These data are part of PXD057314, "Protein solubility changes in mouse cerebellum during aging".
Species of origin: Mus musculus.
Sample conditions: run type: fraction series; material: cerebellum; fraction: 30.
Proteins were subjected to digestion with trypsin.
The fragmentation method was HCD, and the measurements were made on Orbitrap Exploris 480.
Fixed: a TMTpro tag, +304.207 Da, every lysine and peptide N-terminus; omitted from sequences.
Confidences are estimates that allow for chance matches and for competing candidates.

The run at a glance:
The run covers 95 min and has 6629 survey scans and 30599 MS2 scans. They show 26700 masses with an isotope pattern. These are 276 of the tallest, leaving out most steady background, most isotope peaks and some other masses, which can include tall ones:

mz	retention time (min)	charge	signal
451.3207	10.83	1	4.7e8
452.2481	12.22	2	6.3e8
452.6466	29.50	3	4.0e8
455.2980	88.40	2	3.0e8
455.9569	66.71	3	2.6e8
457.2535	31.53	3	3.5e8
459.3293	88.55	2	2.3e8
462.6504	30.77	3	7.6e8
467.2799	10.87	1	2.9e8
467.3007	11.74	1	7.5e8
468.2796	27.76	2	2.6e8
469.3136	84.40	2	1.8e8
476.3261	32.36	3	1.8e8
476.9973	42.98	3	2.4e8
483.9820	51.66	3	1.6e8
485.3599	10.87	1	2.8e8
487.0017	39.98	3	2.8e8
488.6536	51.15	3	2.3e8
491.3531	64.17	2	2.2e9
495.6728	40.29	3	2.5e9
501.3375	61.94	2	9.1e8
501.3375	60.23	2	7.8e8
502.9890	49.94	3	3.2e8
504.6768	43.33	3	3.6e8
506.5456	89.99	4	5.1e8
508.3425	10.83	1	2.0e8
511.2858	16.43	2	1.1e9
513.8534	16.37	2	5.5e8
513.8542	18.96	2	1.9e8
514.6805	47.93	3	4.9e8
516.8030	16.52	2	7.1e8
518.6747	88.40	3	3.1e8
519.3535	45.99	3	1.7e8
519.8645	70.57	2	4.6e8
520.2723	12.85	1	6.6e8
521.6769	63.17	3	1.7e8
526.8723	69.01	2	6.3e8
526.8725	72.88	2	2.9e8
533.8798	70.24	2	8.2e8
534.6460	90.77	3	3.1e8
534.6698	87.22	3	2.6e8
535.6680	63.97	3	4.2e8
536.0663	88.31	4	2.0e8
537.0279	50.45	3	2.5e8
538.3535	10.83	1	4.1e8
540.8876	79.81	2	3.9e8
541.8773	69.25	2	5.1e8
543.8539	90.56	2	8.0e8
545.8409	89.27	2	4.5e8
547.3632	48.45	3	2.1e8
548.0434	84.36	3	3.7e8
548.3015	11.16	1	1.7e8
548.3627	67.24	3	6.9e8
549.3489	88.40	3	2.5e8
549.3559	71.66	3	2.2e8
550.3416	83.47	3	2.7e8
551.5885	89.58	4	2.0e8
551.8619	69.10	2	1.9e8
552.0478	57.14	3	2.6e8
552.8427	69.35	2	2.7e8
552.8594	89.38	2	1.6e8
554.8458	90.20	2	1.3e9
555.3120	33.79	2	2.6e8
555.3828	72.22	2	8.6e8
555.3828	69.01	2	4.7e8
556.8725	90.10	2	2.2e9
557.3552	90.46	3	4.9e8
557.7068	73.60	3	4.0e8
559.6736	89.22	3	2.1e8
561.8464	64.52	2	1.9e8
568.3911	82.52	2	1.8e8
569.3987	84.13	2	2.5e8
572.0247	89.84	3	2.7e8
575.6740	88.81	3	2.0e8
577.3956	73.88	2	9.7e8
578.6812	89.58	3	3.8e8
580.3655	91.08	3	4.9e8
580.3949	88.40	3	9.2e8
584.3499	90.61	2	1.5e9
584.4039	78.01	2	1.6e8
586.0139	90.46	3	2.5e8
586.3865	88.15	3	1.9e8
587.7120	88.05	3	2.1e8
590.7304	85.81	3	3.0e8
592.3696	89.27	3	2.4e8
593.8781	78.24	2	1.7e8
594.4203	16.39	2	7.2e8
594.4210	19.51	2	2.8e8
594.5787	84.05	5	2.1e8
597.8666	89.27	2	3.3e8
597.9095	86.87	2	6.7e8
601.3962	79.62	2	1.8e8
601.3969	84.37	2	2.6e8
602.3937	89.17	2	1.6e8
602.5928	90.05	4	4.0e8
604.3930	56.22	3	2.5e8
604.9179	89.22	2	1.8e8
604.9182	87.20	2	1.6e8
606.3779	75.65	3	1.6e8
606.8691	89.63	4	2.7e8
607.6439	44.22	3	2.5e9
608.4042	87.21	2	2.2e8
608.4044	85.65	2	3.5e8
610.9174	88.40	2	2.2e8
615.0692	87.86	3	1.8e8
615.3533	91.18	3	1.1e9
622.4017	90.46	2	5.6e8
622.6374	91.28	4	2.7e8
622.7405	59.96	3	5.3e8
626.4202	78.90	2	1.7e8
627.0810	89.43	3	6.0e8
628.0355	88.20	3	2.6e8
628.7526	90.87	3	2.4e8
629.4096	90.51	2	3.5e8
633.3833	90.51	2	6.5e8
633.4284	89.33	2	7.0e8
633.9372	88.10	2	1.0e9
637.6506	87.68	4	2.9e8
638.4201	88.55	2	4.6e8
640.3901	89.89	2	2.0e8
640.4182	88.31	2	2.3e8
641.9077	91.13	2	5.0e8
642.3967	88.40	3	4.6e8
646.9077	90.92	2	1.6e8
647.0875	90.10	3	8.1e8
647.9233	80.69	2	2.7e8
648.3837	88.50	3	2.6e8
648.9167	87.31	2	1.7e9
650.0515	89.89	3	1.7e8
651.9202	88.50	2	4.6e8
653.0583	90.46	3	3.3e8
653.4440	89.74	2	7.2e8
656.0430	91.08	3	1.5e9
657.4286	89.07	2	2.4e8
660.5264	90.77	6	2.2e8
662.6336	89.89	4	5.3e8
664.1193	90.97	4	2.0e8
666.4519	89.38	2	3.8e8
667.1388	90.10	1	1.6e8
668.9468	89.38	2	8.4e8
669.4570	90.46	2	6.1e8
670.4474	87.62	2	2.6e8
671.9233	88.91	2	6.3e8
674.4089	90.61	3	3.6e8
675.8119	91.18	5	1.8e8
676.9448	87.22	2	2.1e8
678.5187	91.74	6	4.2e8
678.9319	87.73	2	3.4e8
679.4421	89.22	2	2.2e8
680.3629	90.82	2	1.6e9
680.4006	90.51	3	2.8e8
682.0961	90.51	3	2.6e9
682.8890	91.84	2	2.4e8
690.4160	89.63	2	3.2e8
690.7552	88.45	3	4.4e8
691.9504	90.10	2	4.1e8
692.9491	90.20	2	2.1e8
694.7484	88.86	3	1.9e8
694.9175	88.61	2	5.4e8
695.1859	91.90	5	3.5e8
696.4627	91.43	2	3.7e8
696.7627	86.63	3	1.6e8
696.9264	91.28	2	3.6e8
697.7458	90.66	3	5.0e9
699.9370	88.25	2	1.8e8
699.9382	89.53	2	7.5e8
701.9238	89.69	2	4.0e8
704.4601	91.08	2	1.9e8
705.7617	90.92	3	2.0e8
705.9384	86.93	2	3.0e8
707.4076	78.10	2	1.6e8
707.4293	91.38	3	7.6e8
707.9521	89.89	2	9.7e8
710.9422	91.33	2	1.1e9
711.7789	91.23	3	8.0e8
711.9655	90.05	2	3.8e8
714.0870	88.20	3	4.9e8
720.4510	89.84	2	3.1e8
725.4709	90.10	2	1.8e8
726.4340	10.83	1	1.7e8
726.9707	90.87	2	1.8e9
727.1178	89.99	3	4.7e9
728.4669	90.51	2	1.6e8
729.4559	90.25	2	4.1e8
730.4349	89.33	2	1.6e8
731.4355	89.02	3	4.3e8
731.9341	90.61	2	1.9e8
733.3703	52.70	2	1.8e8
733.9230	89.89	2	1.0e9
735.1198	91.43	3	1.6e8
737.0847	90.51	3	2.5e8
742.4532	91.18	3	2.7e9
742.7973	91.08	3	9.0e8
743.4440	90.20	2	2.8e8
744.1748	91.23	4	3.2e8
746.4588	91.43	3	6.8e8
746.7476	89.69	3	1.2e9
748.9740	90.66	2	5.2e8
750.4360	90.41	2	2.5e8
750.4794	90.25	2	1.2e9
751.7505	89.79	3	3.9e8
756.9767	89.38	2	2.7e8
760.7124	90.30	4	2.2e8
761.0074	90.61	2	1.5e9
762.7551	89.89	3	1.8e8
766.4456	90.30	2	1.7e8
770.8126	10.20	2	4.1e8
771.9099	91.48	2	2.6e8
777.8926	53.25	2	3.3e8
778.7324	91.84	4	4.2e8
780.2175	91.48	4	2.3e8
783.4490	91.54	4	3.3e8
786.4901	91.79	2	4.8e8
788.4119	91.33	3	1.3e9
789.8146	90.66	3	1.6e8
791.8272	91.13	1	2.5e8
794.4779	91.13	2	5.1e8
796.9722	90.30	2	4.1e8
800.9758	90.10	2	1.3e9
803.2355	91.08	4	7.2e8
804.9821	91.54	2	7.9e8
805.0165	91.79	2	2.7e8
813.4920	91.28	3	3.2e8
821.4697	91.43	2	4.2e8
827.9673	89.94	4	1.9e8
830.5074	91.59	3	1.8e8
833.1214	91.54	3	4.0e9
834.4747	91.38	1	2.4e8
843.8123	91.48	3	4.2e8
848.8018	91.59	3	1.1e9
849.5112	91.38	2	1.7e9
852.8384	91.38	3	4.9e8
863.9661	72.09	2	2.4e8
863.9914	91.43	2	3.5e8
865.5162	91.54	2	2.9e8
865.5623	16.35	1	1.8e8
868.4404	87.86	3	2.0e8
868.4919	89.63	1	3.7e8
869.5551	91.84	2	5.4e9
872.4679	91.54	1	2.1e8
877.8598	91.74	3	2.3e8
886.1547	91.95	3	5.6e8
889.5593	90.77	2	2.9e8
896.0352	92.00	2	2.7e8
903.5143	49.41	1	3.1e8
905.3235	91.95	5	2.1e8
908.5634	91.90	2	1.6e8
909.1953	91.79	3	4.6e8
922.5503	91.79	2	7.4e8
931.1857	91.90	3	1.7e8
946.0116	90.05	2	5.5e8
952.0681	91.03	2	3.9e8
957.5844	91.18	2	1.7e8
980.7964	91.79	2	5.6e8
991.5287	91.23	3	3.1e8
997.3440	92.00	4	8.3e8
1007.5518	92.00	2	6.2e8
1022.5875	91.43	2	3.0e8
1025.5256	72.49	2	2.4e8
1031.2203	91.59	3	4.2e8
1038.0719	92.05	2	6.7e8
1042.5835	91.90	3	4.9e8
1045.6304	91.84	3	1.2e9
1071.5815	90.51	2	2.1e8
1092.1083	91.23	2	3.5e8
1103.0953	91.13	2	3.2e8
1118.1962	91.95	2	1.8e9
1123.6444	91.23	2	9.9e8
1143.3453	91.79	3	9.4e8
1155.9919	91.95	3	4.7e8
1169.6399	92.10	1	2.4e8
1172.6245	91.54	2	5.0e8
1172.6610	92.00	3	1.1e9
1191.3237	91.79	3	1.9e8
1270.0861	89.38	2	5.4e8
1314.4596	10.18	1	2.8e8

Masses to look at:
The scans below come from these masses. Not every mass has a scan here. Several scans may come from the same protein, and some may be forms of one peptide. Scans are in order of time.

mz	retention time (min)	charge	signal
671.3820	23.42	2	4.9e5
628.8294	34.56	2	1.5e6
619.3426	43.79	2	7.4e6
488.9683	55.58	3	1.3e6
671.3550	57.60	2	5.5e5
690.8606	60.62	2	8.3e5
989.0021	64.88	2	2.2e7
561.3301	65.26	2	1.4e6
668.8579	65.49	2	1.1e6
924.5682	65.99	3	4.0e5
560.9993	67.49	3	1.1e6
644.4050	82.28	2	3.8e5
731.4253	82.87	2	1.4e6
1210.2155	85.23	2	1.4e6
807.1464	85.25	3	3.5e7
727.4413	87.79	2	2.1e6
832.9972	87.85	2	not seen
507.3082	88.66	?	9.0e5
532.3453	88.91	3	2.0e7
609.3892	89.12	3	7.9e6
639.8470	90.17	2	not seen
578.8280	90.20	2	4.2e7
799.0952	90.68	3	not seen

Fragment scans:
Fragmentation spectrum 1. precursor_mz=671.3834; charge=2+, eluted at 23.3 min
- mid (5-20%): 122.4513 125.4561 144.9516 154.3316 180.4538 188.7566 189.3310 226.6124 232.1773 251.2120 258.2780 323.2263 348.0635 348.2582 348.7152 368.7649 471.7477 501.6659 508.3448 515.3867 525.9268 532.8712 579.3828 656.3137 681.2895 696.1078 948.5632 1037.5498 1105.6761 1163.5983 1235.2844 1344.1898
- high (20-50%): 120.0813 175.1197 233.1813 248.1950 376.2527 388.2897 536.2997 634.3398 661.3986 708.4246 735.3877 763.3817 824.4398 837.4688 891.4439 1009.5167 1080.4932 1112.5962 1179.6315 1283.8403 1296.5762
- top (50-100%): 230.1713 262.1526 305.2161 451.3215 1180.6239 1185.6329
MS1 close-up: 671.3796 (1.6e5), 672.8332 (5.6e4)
What it could be:
  AEEEAGK: 99%
Source protein: Transmembrane protein 132A (Tmem132a, Q922P8)
Peak labels: 451.3215 (y1), 508.3448 (y2), 579.3828 (y3), 708.4246 (y4), 837.4688 (y5), 376.2527 (b1), 634.3398 (b3), 763.3817 (b4), 891.4439 (b6), 348.2582 (a1), 735.3877 (a4), 305.2161 (tag ion)

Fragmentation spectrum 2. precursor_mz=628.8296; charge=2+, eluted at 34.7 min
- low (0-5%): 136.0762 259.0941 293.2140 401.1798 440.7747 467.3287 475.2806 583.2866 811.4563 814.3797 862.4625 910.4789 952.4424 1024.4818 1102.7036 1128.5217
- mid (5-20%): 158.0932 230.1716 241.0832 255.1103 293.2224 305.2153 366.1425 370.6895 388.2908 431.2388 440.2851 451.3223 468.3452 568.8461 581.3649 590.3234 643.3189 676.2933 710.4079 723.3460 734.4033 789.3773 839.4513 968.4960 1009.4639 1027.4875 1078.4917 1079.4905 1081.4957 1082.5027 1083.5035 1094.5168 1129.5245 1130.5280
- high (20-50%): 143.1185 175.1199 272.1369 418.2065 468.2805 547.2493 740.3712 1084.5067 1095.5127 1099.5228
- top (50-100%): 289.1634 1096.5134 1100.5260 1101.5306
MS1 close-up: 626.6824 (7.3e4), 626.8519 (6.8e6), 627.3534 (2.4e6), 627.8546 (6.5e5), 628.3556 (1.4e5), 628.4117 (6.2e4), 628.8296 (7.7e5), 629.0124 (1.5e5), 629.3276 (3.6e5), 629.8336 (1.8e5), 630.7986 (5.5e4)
What it could be:
  YIEEENR: 99%
Source protein: Multiple C2 and transmembrane domain-containing protein 1 (Mctp1, E9PV86)
Peak labels: 175.1199 (y1), 289.1634 (y2), 418.2065 (y3), 547.2493 (y4), 676.2933 (y5), 789.3773 (y6), 468.2805 (b1), 581.3649 (b2), 710.4079 (b3), 839.4513 (b4), 968.4960 (b5), 158.0932 (y1-NH3), 272.1369 (y2-NH3), 401.1798 (y3-NH3), 440.2851 (a1), 811.4563 (a4), 136.0762 (imm. Y), 305.2153 (tag ion)

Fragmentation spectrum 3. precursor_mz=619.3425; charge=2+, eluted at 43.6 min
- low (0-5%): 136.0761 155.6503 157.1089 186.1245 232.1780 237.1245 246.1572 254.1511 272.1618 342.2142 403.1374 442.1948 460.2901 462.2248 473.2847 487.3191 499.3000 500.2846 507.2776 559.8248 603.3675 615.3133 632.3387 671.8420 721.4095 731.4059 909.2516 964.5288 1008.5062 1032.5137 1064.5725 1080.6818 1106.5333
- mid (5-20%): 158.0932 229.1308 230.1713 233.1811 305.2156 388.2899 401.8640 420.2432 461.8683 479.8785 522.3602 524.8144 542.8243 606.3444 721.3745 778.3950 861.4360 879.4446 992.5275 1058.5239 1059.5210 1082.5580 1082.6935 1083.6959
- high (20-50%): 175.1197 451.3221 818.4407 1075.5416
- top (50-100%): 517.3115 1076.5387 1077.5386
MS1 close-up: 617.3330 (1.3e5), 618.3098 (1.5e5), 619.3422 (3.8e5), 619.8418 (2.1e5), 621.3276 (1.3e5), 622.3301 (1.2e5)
What it could be:
  DSTSLSPAR: 55%
Source protein: Myc proto-oncogene protein (Myc, P01108), if the peptide is right
Peak labels: 175.1197 (y1), 246.1572 (y2), 731.4059 (y7), 818.4407 (y8), 420.2432 (b1), 507.2776 (b2), 992.5275 (b7), 157.1089 (y1-H2O), 158.0932 (y1-NH3), 229.1308 (y2-NH3), 964.5288 (a7), 305.2156 (tag ion)

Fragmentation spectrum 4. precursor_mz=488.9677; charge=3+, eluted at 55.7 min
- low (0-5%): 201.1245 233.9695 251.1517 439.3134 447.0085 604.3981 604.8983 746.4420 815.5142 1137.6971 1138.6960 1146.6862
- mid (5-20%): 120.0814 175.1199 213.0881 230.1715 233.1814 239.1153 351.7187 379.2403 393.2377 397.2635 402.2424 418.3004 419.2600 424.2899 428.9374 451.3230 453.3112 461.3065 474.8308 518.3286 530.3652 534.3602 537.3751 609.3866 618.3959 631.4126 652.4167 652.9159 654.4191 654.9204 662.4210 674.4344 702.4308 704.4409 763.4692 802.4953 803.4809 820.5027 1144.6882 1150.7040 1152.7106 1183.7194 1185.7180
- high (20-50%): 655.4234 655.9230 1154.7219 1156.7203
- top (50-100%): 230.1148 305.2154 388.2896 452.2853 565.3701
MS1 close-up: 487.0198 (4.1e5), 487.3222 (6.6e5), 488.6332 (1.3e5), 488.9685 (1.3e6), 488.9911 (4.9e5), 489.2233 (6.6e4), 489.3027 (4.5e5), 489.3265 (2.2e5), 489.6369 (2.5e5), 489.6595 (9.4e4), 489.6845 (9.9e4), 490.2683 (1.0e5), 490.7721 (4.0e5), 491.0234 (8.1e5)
What it could be:
  RGPSTPGGK: 98%
Source protein: AT-rich interactive domain-containing protein 2 (Arid2, E9Q7E2)
Peak labels: 451.3230 (y1), 565.3701 (y3), 662.4210 (y4), 763.4692 (y5), 702.4308 (b4), 351.7187 (b4^2), 803.4809 (b5), 402.2424 (b5^2), 746.4420 (y5-NH3), 393.2377 (b5-H2O^2), 674.4344 (a4), 305.2154 (tag ion)

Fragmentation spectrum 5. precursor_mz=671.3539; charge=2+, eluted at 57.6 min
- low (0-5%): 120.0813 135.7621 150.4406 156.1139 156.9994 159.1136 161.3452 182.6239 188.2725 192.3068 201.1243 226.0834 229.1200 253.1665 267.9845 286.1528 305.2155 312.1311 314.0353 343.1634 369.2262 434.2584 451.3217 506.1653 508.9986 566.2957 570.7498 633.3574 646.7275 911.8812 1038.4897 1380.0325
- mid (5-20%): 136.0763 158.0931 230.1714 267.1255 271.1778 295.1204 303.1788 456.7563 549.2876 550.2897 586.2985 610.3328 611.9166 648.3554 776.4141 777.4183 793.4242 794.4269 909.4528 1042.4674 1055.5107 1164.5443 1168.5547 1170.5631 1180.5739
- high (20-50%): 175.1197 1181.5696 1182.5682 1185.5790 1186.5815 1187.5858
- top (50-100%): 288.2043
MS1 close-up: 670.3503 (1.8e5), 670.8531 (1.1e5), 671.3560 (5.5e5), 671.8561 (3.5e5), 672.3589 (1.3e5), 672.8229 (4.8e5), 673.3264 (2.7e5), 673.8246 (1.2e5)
What it could be:
  EDVQYDLR: 80%
Source protein: Phosphatidylinositol 4-phosphate 5-kinase type-1 gamma (Pip5k1c, O70161), if the peptide is right
Peak labels: 175.1197 (y1), 288.2043 (y2), 566.2957 (y4), 793.4242 (y6), 434.2584 (b1), 549.2876 (b2), 648.3554 (b3), 776.4141 (b4), 158.0931 (y1-NH3), 271.1778 (y2-NH3), 343.1634 (DVQ internal), 136.0763 (imm. Y), 305.2155 (tag ion)

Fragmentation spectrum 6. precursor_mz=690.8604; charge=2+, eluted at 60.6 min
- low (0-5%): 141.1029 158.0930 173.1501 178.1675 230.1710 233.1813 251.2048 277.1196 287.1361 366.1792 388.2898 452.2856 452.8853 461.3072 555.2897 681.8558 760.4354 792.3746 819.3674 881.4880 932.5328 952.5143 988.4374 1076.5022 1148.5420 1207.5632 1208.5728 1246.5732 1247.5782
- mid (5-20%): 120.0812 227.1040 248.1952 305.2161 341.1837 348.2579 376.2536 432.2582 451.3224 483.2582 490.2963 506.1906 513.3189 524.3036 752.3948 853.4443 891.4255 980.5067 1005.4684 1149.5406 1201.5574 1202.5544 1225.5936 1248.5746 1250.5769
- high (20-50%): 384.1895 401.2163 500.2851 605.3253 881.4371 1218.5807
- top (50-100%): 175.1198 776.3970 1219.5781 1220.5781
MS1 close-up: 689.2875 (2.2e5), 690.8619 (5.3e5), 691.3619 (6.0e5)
What it could be:
  ANDFEVPER: 99%
Source protein: Prospero homeobox protein 1 (Prox1, P48437)
Peak labels: 175.1198 (y1), 401.2163 (y3), 500.2851 (y4), 776.3970 (y6), 891.4255 (y7), 1005.4684 (y8), 376.2536 (b1), 490.2963 (b2), 605.3253 (b3), 752.3948 (b4), 881.4371 (b5), 980.5067 (b6), 158.0930 (y1-NH3), 287.1361 (y2-NH3), 384.1895 (y3-NH3), 483.2582 (y4-NH3), 988.4374 (y8-NH3), 348.2579 (a1), 853.4443 (a5), 952.5143 (a6), 681.8558 (parent-H2O^2), 227.1040 (PE internal), 277.1196 (FE internal), 506.1906 (NDFE internal), 120.0812 (imm. F), 305.2161 (tag ion)

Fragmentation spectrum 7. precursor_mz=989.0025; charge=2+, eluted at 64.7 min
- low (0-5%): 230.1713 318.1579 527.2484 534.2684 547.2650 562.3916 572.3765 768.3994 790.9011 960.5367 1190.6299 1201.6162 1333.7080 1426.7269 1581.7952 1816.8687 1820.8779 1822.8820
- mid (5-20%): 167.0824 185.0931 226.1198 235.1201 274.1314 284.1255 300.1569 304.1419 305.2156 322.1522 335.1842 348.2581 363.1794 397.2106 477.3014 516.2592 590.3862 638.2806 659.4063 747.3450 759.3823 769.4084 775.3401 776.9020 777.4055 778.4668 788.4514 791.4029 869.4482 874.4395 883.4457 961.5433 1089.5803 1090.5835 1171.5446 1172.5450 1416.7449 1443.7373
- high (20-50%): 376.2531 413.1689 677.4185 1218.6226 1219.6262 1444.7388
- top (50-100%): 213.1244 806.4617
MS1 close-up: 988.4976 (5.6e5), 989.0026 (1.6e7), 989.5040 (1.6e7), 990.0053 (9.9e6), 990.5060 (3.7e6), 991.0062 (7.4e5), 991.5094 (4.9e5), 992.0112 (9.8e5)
What it could be:
  ATLSEPGEEPQHPSPP: 99%
Source protein: Protein phosphatase 1 regulatory subunit 1B (Ppp1r1b, Q60829)
Peak labels: 213.1244 (y2), 300.1569 (y3), 397.2106 (y4), 534.2684 (y5), 759.3823 (y7), 1171.5446 (y11), 376.2531 (b1), 477.3014 (b2), 590.3862 (b3), 677.4185 (b4), 806.4617 (b5), 960.5367 (b7), 1089.5803 (b8), 1218.6226 (b9), 1443.7373 (b11), 790.9011 (b12^2), 516.2592 (y5-H2O), 572.3765 (b3-H2O), 659.4063 (b4-H2O), 788.4514 (b5-H2O), 348.2581 (a1), 562.3916 (a3), 778.4668 (a5), 1190.6299 (a9), 167.0824 (PS-H2O internal), 185.0931 (PS internal), 226.1198 (PQ internal), 235.1201 (HP internal), 284.1255 (EPG internal), 304.1419 (HPS-H2O internal), 322.1522 (HPS internal), 363.1794 (PQH internal), 413.1689 (EPGE internal), 547.2650 (PQHPS internal), 638.2806 (PGEEPQ internal), 305.2156 (tag ion), 1090.5835 (b8 isotope), 1219.6262 (b9 isotope)

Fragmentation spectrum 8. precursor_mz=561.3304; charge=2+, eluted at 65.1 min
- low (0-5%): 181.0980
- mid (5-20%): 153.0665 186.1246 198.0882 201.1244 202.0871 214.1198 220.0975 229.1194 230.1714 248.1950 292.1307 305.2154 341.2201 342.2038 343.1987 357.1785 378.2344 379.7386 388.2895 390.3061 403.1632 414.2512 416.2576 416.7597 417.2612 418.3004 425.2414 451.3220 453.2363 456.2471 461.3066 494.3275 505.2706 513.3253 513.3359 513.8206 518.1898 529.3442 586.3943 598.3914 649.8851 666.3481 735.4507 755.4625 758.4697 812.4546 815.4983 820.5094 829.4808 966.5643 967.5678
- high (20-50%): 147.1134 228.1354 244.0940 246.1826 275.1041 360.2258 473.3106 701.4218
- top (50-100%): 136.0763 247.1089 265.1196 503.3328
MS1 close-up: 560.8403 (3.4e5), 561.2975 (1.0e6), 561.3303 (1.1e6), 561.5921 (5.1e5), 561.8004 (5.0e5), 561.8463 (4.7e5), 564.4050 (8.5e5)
What it could be: unknown

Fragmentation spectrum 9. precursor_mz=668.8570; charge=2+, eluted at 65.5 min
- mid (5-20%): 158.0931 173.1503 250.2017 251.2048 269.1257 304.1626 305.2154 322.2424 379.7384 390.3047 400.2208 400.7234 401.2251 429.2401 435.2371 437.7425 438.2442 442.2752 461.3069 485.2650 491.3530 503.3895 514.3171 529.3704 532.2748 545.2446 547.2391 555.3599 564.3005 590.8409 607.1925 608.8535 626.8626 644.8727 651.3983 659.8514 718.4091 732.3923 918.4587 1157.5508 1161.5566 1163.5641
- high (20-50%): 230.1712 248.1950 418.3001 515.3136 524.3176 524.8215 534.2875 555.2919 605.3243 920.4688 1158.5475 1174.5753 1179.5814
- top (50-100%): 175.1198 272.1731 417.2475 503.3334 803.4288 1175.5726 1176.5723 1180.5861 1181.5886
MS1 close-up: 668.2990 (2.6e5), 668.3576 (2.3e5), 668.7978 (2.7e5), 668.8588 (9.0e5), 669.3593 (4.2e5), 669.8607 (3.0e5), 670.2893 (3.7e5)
What it could be:
  NDALSDLER: 99%
Source protein: Arf-GAP with GTPase, ANK repeat and PH domain-containing protein 1 (Agap1, E9Q3K3)
Peak labels: 175.1198 (y1), 304.1626 (y2), 417.2475 (y3), 532.2748 (y4), 732.3923 (y6), 803.4288 (y7), 918.4587 (y8), 534.2875 (b2), 605.3243 (b3), 718.4091 (b4), 920.4688 (b6), 158.0931 (y1-NH3), 400.2208 (y3-NH3), 659.8514 (parent-H2O^2), 305.2154 (tag ion)

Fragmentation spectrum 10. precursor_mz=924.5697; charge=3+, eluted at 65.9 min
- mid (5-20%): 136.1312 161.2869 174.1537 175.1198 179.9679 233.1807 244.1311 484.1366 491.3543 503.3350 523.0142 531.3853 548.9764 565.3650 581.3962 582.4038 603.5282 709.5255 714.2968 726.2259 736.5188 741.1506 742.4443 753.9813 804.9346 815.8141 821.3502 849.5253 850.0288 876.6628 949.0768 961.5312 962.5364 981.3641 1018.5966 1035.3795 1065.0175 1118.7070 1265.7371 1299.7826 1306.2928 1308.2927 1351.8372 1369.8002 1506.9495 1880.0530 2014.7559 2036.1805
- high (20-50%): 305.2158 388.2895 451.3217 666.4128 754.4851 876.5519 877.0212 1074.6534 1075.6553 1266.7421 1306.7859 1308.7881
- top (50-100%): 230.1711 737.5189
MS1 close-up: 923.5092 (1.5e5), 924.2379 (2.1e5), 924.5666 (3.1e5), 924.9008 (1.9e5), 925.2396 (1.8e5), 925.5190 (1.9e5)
What it could be:
  KPASGTDKPTPLTNK: 99%
Source protein: Arf-GAP with SH3 domain, ANK repeat and PH domain-containing protein 2 (Asap2, Q7SIG6)
Peak labels: 451.3217 (y1), 565.3650 (y2), 666.4128 (y3), 876.5519 (y5), 1074.6534 (y7), 1506.9495 (y8), 753.9813 (y8^2), 737.5189 (b1), 1265.7371 (b7), 849.5253 (b8^2), 709.5255 (a1), 305.2158 (tag ion), 754.4851 (y8^2 isotope), 850.0288 (b8^2 isotope)

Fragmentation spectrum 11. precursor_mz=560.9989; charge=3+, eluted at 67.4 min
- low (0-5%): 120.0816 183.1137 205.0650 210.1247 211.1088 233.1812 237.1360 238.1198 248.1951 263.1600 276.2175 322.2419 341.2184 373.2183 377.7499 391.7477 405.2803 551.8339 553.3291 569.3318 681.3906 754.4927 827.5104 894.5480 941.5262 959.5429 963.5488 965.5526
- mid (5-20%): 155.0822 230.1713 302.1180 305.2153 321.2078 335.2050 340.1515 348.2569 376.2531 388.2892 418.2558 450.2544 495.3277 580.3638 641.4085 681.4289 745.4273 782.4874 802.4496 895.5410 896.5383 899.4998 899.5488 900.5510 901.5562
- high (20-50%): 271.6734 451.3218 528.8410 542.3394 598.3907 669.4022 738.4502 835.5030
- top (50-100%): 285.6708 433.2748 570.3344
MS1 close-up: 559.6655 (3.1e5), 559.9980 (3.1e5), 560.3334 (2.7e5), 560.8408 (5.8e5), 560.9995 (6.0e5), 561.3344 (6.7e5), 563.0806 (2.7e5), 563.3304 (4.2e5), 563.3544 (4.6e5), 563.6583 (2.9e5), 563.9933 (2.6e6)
What it could be:
  QHVIPGM(ox)FK: 99%
Source protein: Cytoplasmic aconitate hydratase (Aco1, P28271)
Peak labels: 451.3218 (y1), 598.3907 (y2), 745.4273 (y3), 373.2183 (y3^2), 802.4496 (y4), 899.4998 (y5), 450.2544 (y5^2), 433.2748 (b1), 570.3344 (b2), 285.6708 (b2^2), 669.4022 (b3), 335.2050 (b3^2), 782.4874 (b4), 391.7477 (b4^2), 681.4289 (y3-CH4SO), 341.2184 (y3-CH4SO^2), 738.4502 (y4-CH4SO), 835.5030 (y5-CH4SO), 418.2558 (y5-CH4SO^2), 405.2803 (a1), 542.3394 (a2), 641.4085 (a3), 754.4927 (a4), 155.0822 (PG internal), 205.0650 (GM(ox) internal), 237.1360 (HV internal), 302.1180 (PGM(ox) internal), 120.0816 (imm. F), 305.2153 (tag ion)

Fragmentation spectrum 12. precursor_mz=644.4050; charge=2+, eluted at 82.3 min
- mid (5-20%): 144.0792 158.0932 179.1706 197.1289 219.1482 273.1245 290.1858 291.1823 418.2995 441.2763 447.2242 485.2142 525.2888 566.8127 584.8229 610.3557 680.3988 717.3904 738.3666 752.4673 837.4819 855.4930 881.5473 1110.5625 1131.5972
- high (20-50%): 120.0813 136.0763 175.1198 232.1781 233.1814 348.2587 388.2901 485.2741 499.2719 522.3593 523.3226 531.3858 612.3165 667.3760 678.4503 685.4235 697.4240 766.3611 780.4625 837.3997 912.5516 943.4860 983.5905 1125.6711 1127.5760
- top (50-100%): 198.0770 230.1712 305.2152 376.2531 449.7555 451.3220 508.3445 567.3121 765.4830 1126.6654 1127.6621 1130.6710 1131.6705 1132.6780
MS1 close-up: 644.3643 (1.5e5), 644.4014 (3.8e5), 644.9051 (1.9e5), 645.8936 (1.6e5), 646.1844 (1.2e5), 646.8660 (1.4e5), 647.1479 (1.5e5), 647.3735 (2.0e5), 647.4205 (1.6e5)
What it could be:
  AFSGLGK: 99%
Source protein: Chondroadherin-like protein (Chadl, E9Q7T7)
Peak labels: 451.3220 (y1), 508.3445 (y2), 678.4503 (y4), 765.4830 (y5), 912.5516 (y6), 376.2531 (b1), 523.3226 (b2), 610.3557 (b3), 667.3760 (b4), 780.4625 (b5), 837.4819 (b6), 348.2587 (a1), 752.4673 (a5), 120.0813 (imm. F), 305.2152 (tag ion)

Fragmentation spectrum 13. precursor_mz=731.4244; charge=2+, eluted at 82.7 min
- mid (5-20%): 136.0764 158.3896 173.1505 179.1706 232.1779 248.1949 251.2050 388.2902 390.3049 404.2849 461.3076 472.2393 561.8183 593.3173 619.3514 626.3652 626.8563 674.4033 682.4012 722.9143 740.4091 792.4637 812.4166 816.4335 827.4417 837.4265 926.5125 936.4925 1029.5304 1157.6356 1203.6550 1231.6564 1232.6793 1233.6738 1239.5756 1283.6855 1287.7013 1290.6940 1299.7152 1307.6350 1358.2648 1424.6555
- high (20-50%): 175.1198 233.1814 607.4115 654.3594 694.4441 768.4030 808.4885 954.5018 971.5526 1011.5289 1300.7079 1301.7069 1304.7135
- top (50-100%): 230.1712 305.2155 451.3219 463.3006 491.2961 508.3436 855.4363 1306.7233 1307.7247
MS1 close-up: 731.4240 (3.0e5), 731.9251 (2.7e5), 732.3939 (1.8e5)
What it could be:
  WYNSVGK: 99%
Source protein: Microfibrillar-associated protein 3-like (Mfap3l, Q9D3X9)
Peak labels: 451.3219 (y1), 508.3436 (y2), 607.4115 (y3), 694.4441 (y4), 808.4885 (y5), 971.5526 (y6), 491.2961 (b1), 654.3594 (b2), 768.4030 (b3), 855.4363 (b4), 954.5018 (b5), 1011.5289 (b6), 837.4265 (b4-H2O), 936.4925 (b5-H2O), 463.3006 (a1), 626.3652 (a2), 740.4091 (a3), 827.4417 (a4), 926.5125 (a5), 722.9143 (parent-NH3^2), 136.0764 (imm. Y), 305.2155 (tag ion)

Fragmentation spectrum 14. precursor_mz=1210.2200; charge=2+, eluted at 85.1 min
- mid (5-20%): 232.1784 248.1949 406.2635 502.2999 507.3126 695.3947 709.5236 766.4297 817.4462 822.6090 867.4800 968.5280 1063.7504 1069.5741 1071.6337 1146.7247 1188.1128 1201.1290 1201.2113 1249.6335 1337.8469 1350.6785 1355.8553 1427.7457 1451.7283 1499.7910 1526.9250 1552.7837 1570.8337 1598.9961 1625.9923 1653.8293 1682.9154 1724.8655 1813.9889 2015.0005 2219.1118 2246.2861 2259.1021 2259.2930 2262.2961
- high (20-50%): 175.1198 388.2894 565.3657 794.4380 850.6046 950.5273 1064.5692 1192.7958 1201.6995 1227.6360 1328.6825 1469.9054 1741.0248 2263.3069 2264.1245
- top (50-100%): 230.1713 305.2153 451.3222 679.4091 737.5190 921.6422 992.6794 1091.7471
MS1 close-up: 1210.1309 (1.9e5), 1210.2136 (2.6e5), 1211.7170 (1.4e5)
What it could be:
  KLAAVTYNGVDNNK: 99%
Source protein: Septin-7 (Septin7, O55131)
Peak labels: 451.3222 (y1), 565.3657 (y2), 679.4091 (y3), 794.4380 (y4), 950.5273 (y6), 1064.5692 (y7), 1227.6360 (y8), 1328.6825 (y9), 1427.7457 (y10), 1682.9154 (y13), 737.5190 (b1), 850.6046 (b2), 921.6422 (b3), 992.6794 (b4), 1091.7471 (b5), 1192.7958 (b6), 1355.8553 (b7), 1469.9054 (b8), 1526.9250 (b9), 1625.9923 (b10), 1741.0248 (b11), 1337.8469 (b7-H2O), 709.5236 (a1), 822.6090 (a2), 1063.7504 (a5), 1201.2113 (parent-H2O^2), 1201.6995 (parent-NH3^2), 305.2153 (tag ion)
Likely also present: TTSTATTTTTTTESVEEVVR [z=2] - 175.1198 (y1), 502.2999 (y4), 507.3126 (b2), 695.3947 (b4), 766.4297 (b5), 817.4462 (y7), 867.4800 (b6), 968.5280 (b7), 1069.5741 (b8), 1249.6335 (y11), 1350.6785 (y12), 1451.7283 (y13), 1552.7837 (y14), 1653.8293 (y15), 1724.8655 (y16)

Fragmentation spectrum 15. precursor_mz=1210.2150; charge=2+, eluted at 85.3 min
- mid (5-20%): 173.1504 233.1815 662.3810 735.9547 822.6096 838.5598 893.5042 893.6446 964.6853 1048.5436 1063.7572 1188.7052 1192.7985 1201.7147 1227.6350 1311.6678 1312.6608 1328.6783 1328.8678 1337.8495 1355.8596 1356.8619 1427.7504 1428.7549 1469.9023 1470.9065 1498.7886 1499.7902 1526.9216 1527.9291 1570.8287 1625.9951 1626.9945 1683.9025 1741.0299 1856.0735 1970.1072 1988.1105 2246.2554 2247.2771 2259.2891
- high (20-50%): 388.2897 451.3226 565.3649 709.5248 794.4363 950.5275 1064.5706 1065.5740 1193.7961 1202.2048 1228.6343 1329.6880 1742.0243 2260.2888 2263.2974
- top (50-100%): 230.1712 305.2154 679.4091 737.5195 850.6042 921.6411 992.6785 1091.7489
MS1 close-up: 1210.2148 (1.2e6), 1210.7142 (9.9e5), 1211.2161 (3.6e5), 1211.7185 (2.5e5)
Same precursor as scan 14 and at about the same time. Shared peaks include that scan's y2, y3, y4, y6, y7, y8, y9 and y10.
What it could be:
  KLAAVTYNGVDNNK: 99%
Source protein: Septin-7 (Septin7, O55131)
Peak labels: 451.3226 (y1), 565.3649 (y2), 679.4091 (y3), 794.4363 (y4), 893.5042 (y5), 950.5275 (y6), 1064.5706 (y7), 1227.6350 (y8), 1328.6783 (y9), 1427.7504 (y10), 1498.7886 (y11), 737.5195 (b1), 850.6042 (b2), 921.6411 (b3), 992.6785 (b4), 1091.7489 (b5), 1192.7985 (b6), 1355.8596 (b7), 1469.9023 (b8), 1526.9216 (b9), 1625.9951 (b10), 1741.0299 (b11), 662.3810 (y3-NH3), 1337.8495 (b7-H2O), 709.5248 (a1), 822.6096 (a2), 893.6446 (a3), 964.6853 (a4), 1063.7572 (a5), 305.2154 (tag ion), 1065.5740 (y7 isotope), 1356.8619 (b7 isotope), 1428.7549 (y10 isotope), 1470.9065 (b8 isotope), 1527.9291 (b9 isotope), 1626.9945 (b10 isotope), 1742.0243 (b11 isotope)

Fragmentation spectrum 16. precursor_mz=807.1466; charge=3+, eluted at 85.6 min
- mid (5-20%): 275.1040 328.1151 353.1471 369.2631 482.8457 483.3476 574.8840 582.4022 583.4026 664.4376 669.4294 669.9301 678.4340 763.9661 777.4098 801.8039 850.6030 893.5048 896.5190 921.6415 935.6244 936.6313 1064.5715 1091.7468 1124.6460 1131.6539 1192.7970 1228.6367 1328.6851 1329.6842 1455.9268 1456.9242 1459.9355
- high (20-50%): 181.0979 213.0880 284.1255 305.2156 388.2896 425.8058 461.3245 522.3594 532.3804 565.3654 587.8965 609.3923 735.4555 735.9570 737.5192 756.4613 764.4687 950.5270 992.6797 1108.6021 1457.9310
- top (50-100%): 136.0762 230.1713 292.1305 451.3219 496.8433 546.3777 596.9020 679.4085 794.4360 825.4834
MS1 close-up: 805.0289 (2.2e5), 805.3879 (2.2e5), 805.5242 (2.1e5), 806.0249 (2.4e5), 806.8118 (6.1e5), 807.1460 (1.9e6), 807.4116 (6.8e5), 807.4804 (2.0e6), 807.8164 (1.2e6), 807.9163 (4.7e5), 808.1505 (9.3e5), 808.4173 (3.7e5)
Same neutral mass as scan 15, at another charge and at about the same time. Shared peaks include scan 15's y1, y2, y3, y4, y5, y6, y7 and y9.
What it could be:
  KLAAVTYNGVDNNK: 99%
Source protein: Septin-7 (Septin7, O55131)
Peak labels: 451.3219 (y1), 565.3654 (y2), 679.4085 (y3), 794.4360 (y4), 893.5048 (y5), 950.5270 (y6), 1064.5715 (y7), 1328.6851 (y9), 737.5192 (b1), 369.2631 (b1^2), 850.6030 (b2), 425.8058 (b2^2), 921.6415 (b3), 461.3245 (b3^2), 992.6797 (b4), 496.8433 (b4^2), 1091.7468 (b5), 546.3777 (b5^2), 1192.7970 (b6), 596.9020 (b6^2), 678.4340 (b7^2), 735.4555 (b8^2), 763.9661 (b9^2), 777.4098 (y4-NH3), 587.8965 (b6-H2O^2), 669.4294 (b7-H2O^2), 136.0762 (imm. Y), 305.2156 (tag ion), 669.9301 (b7-H2O^2 isotope), 735.9570 (b8^2 isotope), 764.4687 (b9^2 isotope), 1329.6842 (y9 isotope)

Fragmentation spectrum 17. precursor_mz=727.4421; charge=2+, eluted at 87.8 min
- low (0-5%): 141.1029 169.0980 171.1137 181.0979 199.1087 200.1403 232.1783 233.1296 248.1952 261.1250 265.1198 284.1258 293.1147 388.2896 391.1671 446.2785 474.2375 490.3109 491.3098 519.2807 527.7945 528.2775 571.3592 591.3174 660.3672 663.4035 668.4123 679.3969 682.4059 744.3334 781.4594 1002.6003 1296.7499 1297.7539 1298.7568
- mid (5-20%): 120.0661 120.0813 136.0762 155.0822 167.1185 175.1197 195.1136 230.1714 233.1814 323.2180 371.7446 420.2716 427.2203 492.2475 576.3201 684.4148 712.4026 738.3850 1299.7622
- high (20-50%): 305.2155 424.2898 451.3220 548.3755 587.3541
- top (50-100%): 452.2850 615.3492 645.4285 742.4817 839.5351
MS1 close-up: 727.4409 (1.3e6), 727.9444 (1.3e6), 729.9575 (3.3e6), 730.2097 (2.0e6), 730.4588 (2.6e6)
What it could be:
  FYPPPPK: 99%
Source protein: Selenoprotein N (Selenon, D3Z2R5)
Peak labels: 451.3220 (y1), 548.3755 (y2), 645.4285 (y3), 742.4817 (y4), 371.7446 (y4^2), 839.5351 (y5), 420.2716 (y5^2), 1002.6003 (y6), 452.2850 (b1), 615.3492 (b2), 712.4026 (b3), 424.2898 (a1), 587.3541 (a2), 167.1185 (PP-CO internal), 195.1136 (PP internal), 233.1296 (YP-CO internal), 261.1250 (YP internal), 120.0813 (imm. F), 136.0762 (imm. Y), 305.2155 (tag ion)

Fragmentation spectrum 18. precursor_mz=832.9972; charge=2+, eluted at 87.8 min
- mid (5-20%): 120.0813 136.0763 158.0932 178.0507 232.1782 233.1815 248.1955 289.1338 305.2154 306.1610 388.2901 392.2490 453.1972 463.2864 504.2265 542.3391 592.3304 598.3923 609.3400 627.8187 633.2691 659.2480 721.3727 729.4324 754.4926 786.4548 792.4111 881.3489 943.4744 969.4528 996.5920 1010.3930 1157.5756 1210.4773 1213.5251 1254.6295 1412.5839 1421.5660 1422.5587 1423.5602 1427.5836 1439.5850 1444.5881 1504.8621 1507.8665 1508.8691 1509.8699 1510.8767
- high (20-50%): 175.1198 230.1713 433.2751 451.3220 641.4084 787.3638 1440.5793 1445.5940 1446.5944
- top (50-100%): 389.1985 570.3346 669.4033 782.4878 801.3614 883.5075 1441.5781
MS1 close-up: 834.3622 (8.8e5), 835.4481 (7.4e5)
Against scan 11, the neutral mass is about 16.00 Da lighter. Shared peaks include scan 11's b1, b2, b3, b4, y1 and y2. Shifted by that mass: scan 11's y3 to 729.4324, y4 to 786.4548, y5 to 883.5075.
What it could be:
  QHVIPGMFK: 99%
Source protein: Cytoplasmic aconitate hydratase (Aco1, P28271)
Peak labels: 451.3220 (y1), 598.3923 (y2), 729.4324 (y3), 786.4548 (y4), 883.5075 (y5), 996.5920 (y6), 433.2751 (b1), 570.3346 (b2), 669.4033 (b3), 782.4878 (b4), 542.3391 (a2), 641.4084 (a3), 754.4926 (a4), 120.0813 (imm. F), 305.2154 (tag ion)

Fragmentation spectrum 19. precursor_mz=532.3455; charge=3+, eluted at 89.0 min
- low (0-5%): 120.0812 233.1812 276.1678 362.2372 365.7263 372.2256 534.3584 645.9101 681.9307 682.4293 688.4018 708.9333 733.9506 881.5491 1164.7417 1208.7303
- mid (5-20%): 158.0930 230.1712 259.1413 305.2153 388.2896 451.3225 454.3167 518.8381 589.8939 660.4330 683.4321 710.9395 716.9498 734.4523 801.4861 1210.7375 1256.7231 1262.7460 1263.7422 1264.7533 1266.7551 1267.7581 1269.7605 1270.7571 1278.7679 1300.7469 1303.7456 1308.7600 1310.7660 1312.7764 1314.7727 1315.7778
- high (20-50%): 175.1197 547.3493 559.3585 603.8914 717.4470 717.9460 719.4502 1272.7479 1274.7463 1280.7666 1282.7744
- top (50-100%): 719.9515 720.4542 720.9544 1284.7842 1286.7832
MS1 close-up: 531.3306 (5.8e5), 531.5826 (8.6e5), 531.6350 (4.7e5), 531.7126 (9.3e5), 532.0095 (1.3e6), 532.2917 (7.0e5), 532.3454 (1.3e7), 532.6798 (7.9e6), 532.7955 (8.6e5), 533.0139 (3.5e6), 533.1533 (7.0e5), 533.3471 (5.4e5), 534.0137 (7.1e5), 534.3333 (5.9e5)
What it could be:
  GKLEGLLTR: 99%
Source protein: 5-oxoprolinase (Oplah, Q8K010)
Peak labels: 175.1197 (y1), 276.1678 (y2), 559.3585 (y5), 688.4018 (y6), 801.4861 (y7), 362.2372 (b1), 454.3167 (b3^2), 518.8381 (b4^2), 547.3493 (b5^2), 603.8914 (b6^2), 660.4330 (b7^2), 158.0930 (y1-NH3), 259.1413 (y2-NH3), 372.2256 (y3-NH3), 305.2153 (tag ion)

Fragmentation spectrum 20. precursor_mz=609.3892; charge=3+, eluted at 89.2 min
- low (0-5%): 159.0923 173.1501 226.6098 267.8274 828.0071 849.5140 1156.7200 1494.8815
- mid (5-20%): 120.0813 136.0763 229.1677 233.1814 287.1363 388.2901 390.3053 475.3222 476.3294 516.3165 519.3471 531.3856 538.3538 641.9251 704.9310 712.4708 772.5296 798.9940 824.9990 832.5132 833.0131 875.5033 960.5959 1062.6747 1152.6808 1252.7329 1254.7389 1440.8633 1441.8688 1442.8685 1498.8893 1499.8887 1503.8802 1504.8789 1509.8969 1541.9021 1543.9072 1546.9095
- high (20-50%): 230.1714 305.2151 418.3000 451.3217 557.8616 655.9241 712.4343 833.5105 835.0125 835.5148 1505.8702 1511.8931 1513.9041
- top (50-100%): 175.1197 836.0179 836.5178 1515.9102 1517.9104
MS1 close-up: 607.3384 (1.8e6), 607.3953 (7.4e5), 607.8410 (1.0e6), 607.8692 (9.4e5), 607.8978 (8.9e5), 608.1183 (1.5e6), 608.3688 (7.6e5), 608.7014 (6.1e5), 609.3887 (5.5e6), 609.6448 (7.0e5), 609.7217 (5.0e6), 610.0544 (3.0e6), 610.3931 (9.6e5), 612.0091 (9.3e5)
What it could be:
  ITKYPVLVER: 99%
Source protein: Rho guanine nucleotide exchange factor 18 (Arhgef18, Q6P9R4) (or a close relative)
Peak labels: 175.1197 (y1), 516.3165 (y4), 712.4343 (y6), 875.5033 (y7), 704.9310 (y9^2), 418.3000 (b1), 519.3471 (b2), 476.3294 (b3^2), 557.8616 (b4^2), 655.9241 (b6^2), 712.4708 (b7^2), 287.1363 (y2-NH3), 390.3053 (a1), 136.0763 (imm. Y), 305.2151 (tag ion)

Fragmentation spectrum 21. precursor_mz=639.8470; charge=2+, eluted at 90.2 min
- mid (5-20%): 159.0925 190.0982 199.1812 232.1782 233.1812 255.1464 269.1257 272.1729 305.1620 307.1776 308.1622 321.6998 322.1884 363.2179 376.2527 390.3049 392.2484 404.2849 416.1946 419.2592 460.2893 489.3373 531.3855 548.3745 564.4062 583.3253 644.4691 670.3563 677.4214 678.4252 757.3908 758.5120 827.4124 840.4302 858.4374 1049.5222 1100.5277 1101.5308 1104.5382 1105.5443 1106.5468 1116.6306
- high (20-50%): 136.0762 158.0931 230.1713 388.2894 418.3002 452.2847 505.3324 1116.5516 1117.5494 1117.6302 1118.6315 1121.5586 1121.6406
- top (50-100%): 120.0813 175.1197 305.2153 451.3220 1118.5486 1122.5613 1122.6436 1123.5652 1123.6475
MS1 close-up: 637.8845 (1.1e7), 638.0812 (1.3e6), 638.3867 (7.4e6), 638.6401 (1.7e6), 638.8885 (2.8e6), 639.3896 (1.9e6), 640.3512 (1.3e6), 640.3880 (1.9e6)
What it could be:
  FMSSTVFR: 99%
Source protein: Phosphatidylinositol 4-phosphate 5-kinase type-1 gamma (Pip5k1c, O70161)
Peak labels: 175.1197 (y1), 322.1884 (y2), 827.4124 (y7), 452.2847 (b1), 583.3253 (b2), 670.3563 (b3), 757.3908 (b4), 858.4374 (b5), 158.0931 (y1-NH3), 305.1620 (y2-NH3), 840.4302 (b5-H2O), 120.0813 (imm. F), 305.2153 (tag ion)

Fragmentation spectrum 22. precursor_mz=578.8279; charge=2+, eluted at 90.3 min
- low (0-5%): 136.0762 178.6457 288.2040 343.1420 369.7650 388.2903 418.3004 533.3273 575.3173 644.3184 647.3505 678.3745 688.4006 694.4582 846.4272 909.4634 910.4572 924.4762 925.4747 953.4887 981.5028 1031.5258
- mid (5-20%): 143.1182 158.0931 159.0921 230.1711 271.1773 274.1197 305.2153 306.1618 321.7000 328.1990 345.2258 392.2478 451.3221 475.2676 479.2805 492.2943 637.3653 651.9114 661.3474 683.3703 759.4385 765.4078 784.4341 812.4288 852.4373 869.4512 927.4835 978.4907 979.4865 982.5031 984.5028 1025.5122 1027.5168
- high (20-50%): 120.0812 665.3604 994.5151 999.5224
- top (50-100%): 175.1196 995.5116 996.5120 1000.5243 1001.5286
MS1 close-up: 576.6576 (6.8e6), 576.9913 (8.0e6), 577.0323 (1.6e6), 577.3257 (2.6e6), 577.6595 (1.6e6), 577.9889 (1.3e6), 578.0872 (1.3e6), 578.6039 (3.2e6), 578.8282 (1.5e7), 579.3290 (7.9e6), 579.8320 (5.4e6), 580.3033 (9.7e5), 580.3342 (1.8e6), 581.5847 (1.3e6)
What it could be:
  SSWFGLR: 99%
Source protein: Rab11 family-interacting protein 5 (Rab11fip5, Q8R361)
Peak labels: 175.1196 (y1), 288.2040 (y2), 345.2258 (y3), 492.2943 (y4), 678.3745 (y5), 765.4078 (y6), 392.2478 (b1), 479.2805 (b2), 665.3604 (b3), 812.4288 (b4), 869.4512 (b5), 158.0931 (y1-NH3), 271.1773 (y2-NH3), 328.1990 (y3-NH3), 475.2676 (y4-NH3), 661.3474 (y5-NH3), 647.3505 (b3-H2O), 637.3653 (a3), 784.4341 (a4), 120.0812 (imm. F), 159.0921 (imm. W), 305.2153 (tag ion)

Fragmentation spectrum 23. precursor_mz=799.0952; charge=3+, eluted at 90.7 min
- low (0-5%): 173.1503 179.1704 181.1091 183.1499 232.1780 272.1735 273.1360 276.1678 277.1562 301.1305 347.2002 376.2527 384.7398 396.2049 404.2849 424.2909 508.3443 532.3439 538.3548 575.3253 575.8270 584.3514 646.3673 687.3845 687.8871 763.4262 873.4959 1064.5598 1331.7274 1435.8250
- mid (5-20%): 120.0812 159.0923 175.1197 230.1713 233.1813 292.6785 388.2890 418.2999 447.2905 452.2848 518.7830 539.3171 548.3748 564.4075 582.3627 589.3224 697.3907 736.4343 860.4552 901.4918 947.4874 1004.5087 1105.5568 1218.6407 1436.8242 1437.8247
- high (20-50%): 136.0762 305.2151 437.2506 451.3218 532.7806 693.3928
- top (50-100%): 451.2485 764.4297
What it could be:
  FSPGAHYLLTGSYDMK: 99%
Source protein: WD repeat-containing protein 47 (Wdr47, Q8CGF6)
Peak labels: 451.3218 (y1), 582.3627 (y2), 697.3907 (y3), 860.4552 (y4), 947.4874 (y5), 1004.5087 (y6), 1105.5568 (y7), 1218.6407 (y8), 1331.7274 (y9), 452.2848 (b1), 539.3171 (b2), 693.3928 (b4), 764.4297 (b5), 901.4918 (b6), 451.2485 (b6^2), 1064.5598 (b7), 532.7806 (b7^2), 589.3224 (b8^2), 687.3845 (b10-H2O^2), 424.2909 (a1), 736.4343 (a5), 873.4959 (a6), 273.1360 (HY-CO internal), 277.1562 (YL internal), 301.1305 (HY internal), 120.0812 (imm. F), 136.0762 (imm. Y), 305.2151 (tag ion), 687.8871 (b10-H2O^2 isotope)

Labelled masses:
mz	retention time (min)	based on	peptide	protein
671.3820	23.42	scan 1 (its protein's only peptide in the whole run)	AEEEAGK	Tmem132a (rests on one peptide)
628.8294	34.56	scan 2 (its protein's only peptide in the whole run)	YIEEENR	Mctp1 (rests on one peptide)
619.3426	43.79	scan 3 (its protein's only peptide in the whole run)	DSTSLSPAR (uncertain)	Myc, if the peptide is right (rests on one peptide)
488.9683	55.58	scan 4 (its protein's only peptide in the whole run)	RGPSTPGGK	Arid2 (rests on one peptide)
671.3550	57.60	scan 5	EDVQYDLR (uncertain)	Pip5k1c, if the peptide is right
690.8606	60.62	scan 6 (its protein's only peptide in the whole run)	ANDFEVPER	Prox1 (rests on one peptide)
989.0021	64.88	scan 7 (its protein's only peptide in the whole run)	ATLSEPGEEPQHPSPP	Ppp1r1b (rests on one peptide)
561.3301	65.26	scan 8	unknown	-
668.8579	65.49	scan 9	NDALSDLER	Agap1
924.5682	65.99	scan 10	KPASGTDKPTPLTNK	Asap2
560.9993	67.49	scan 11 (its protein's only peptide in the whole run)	QHVIPGM(ox)FK	Aco1 (rests on one peptide)
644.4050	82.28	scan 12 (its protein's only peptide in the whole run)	AFSGLGK	Chadl (rests on one peptide)
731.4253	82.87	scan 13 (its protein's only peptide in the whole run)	WYNSVGK	Mfap3l (rests on one peptide)
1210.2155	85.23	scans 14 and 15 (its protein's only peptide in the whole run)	KLAAVTYNGVDNNK	Septin7 (rests on one peptide)
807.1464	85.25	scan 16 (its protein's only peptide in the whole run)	KLAAVTYNGVDNNK	Septin7 (rests on one peptide)
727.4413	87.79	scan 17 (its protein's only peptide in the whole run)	FYPPPPK	Selenon (rests on one peptide)
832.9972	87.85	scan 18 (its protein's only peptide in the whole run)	QHVIPGMFK	Aco1 (rests on one peptide)
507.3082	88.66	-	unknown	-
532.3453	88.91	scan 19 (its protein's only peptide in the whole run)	GKLEGLLTR	Oplah (rests on one peptide)
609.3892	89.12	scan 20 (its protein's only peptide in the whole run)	ITKYPVLVER	Arhgef18 (or a close relative) (rests on one peptide)
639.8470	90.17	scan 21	FMSSTVFR	Pip5k1c
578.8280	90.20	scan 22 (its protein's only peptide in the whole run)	SSWFGLR	Rab11fip5 (rests on one peptide)
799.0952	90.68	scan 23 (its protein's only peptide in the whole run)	FSPGAHYLLTGSYDMK	Wdr47 (rests on one peptide)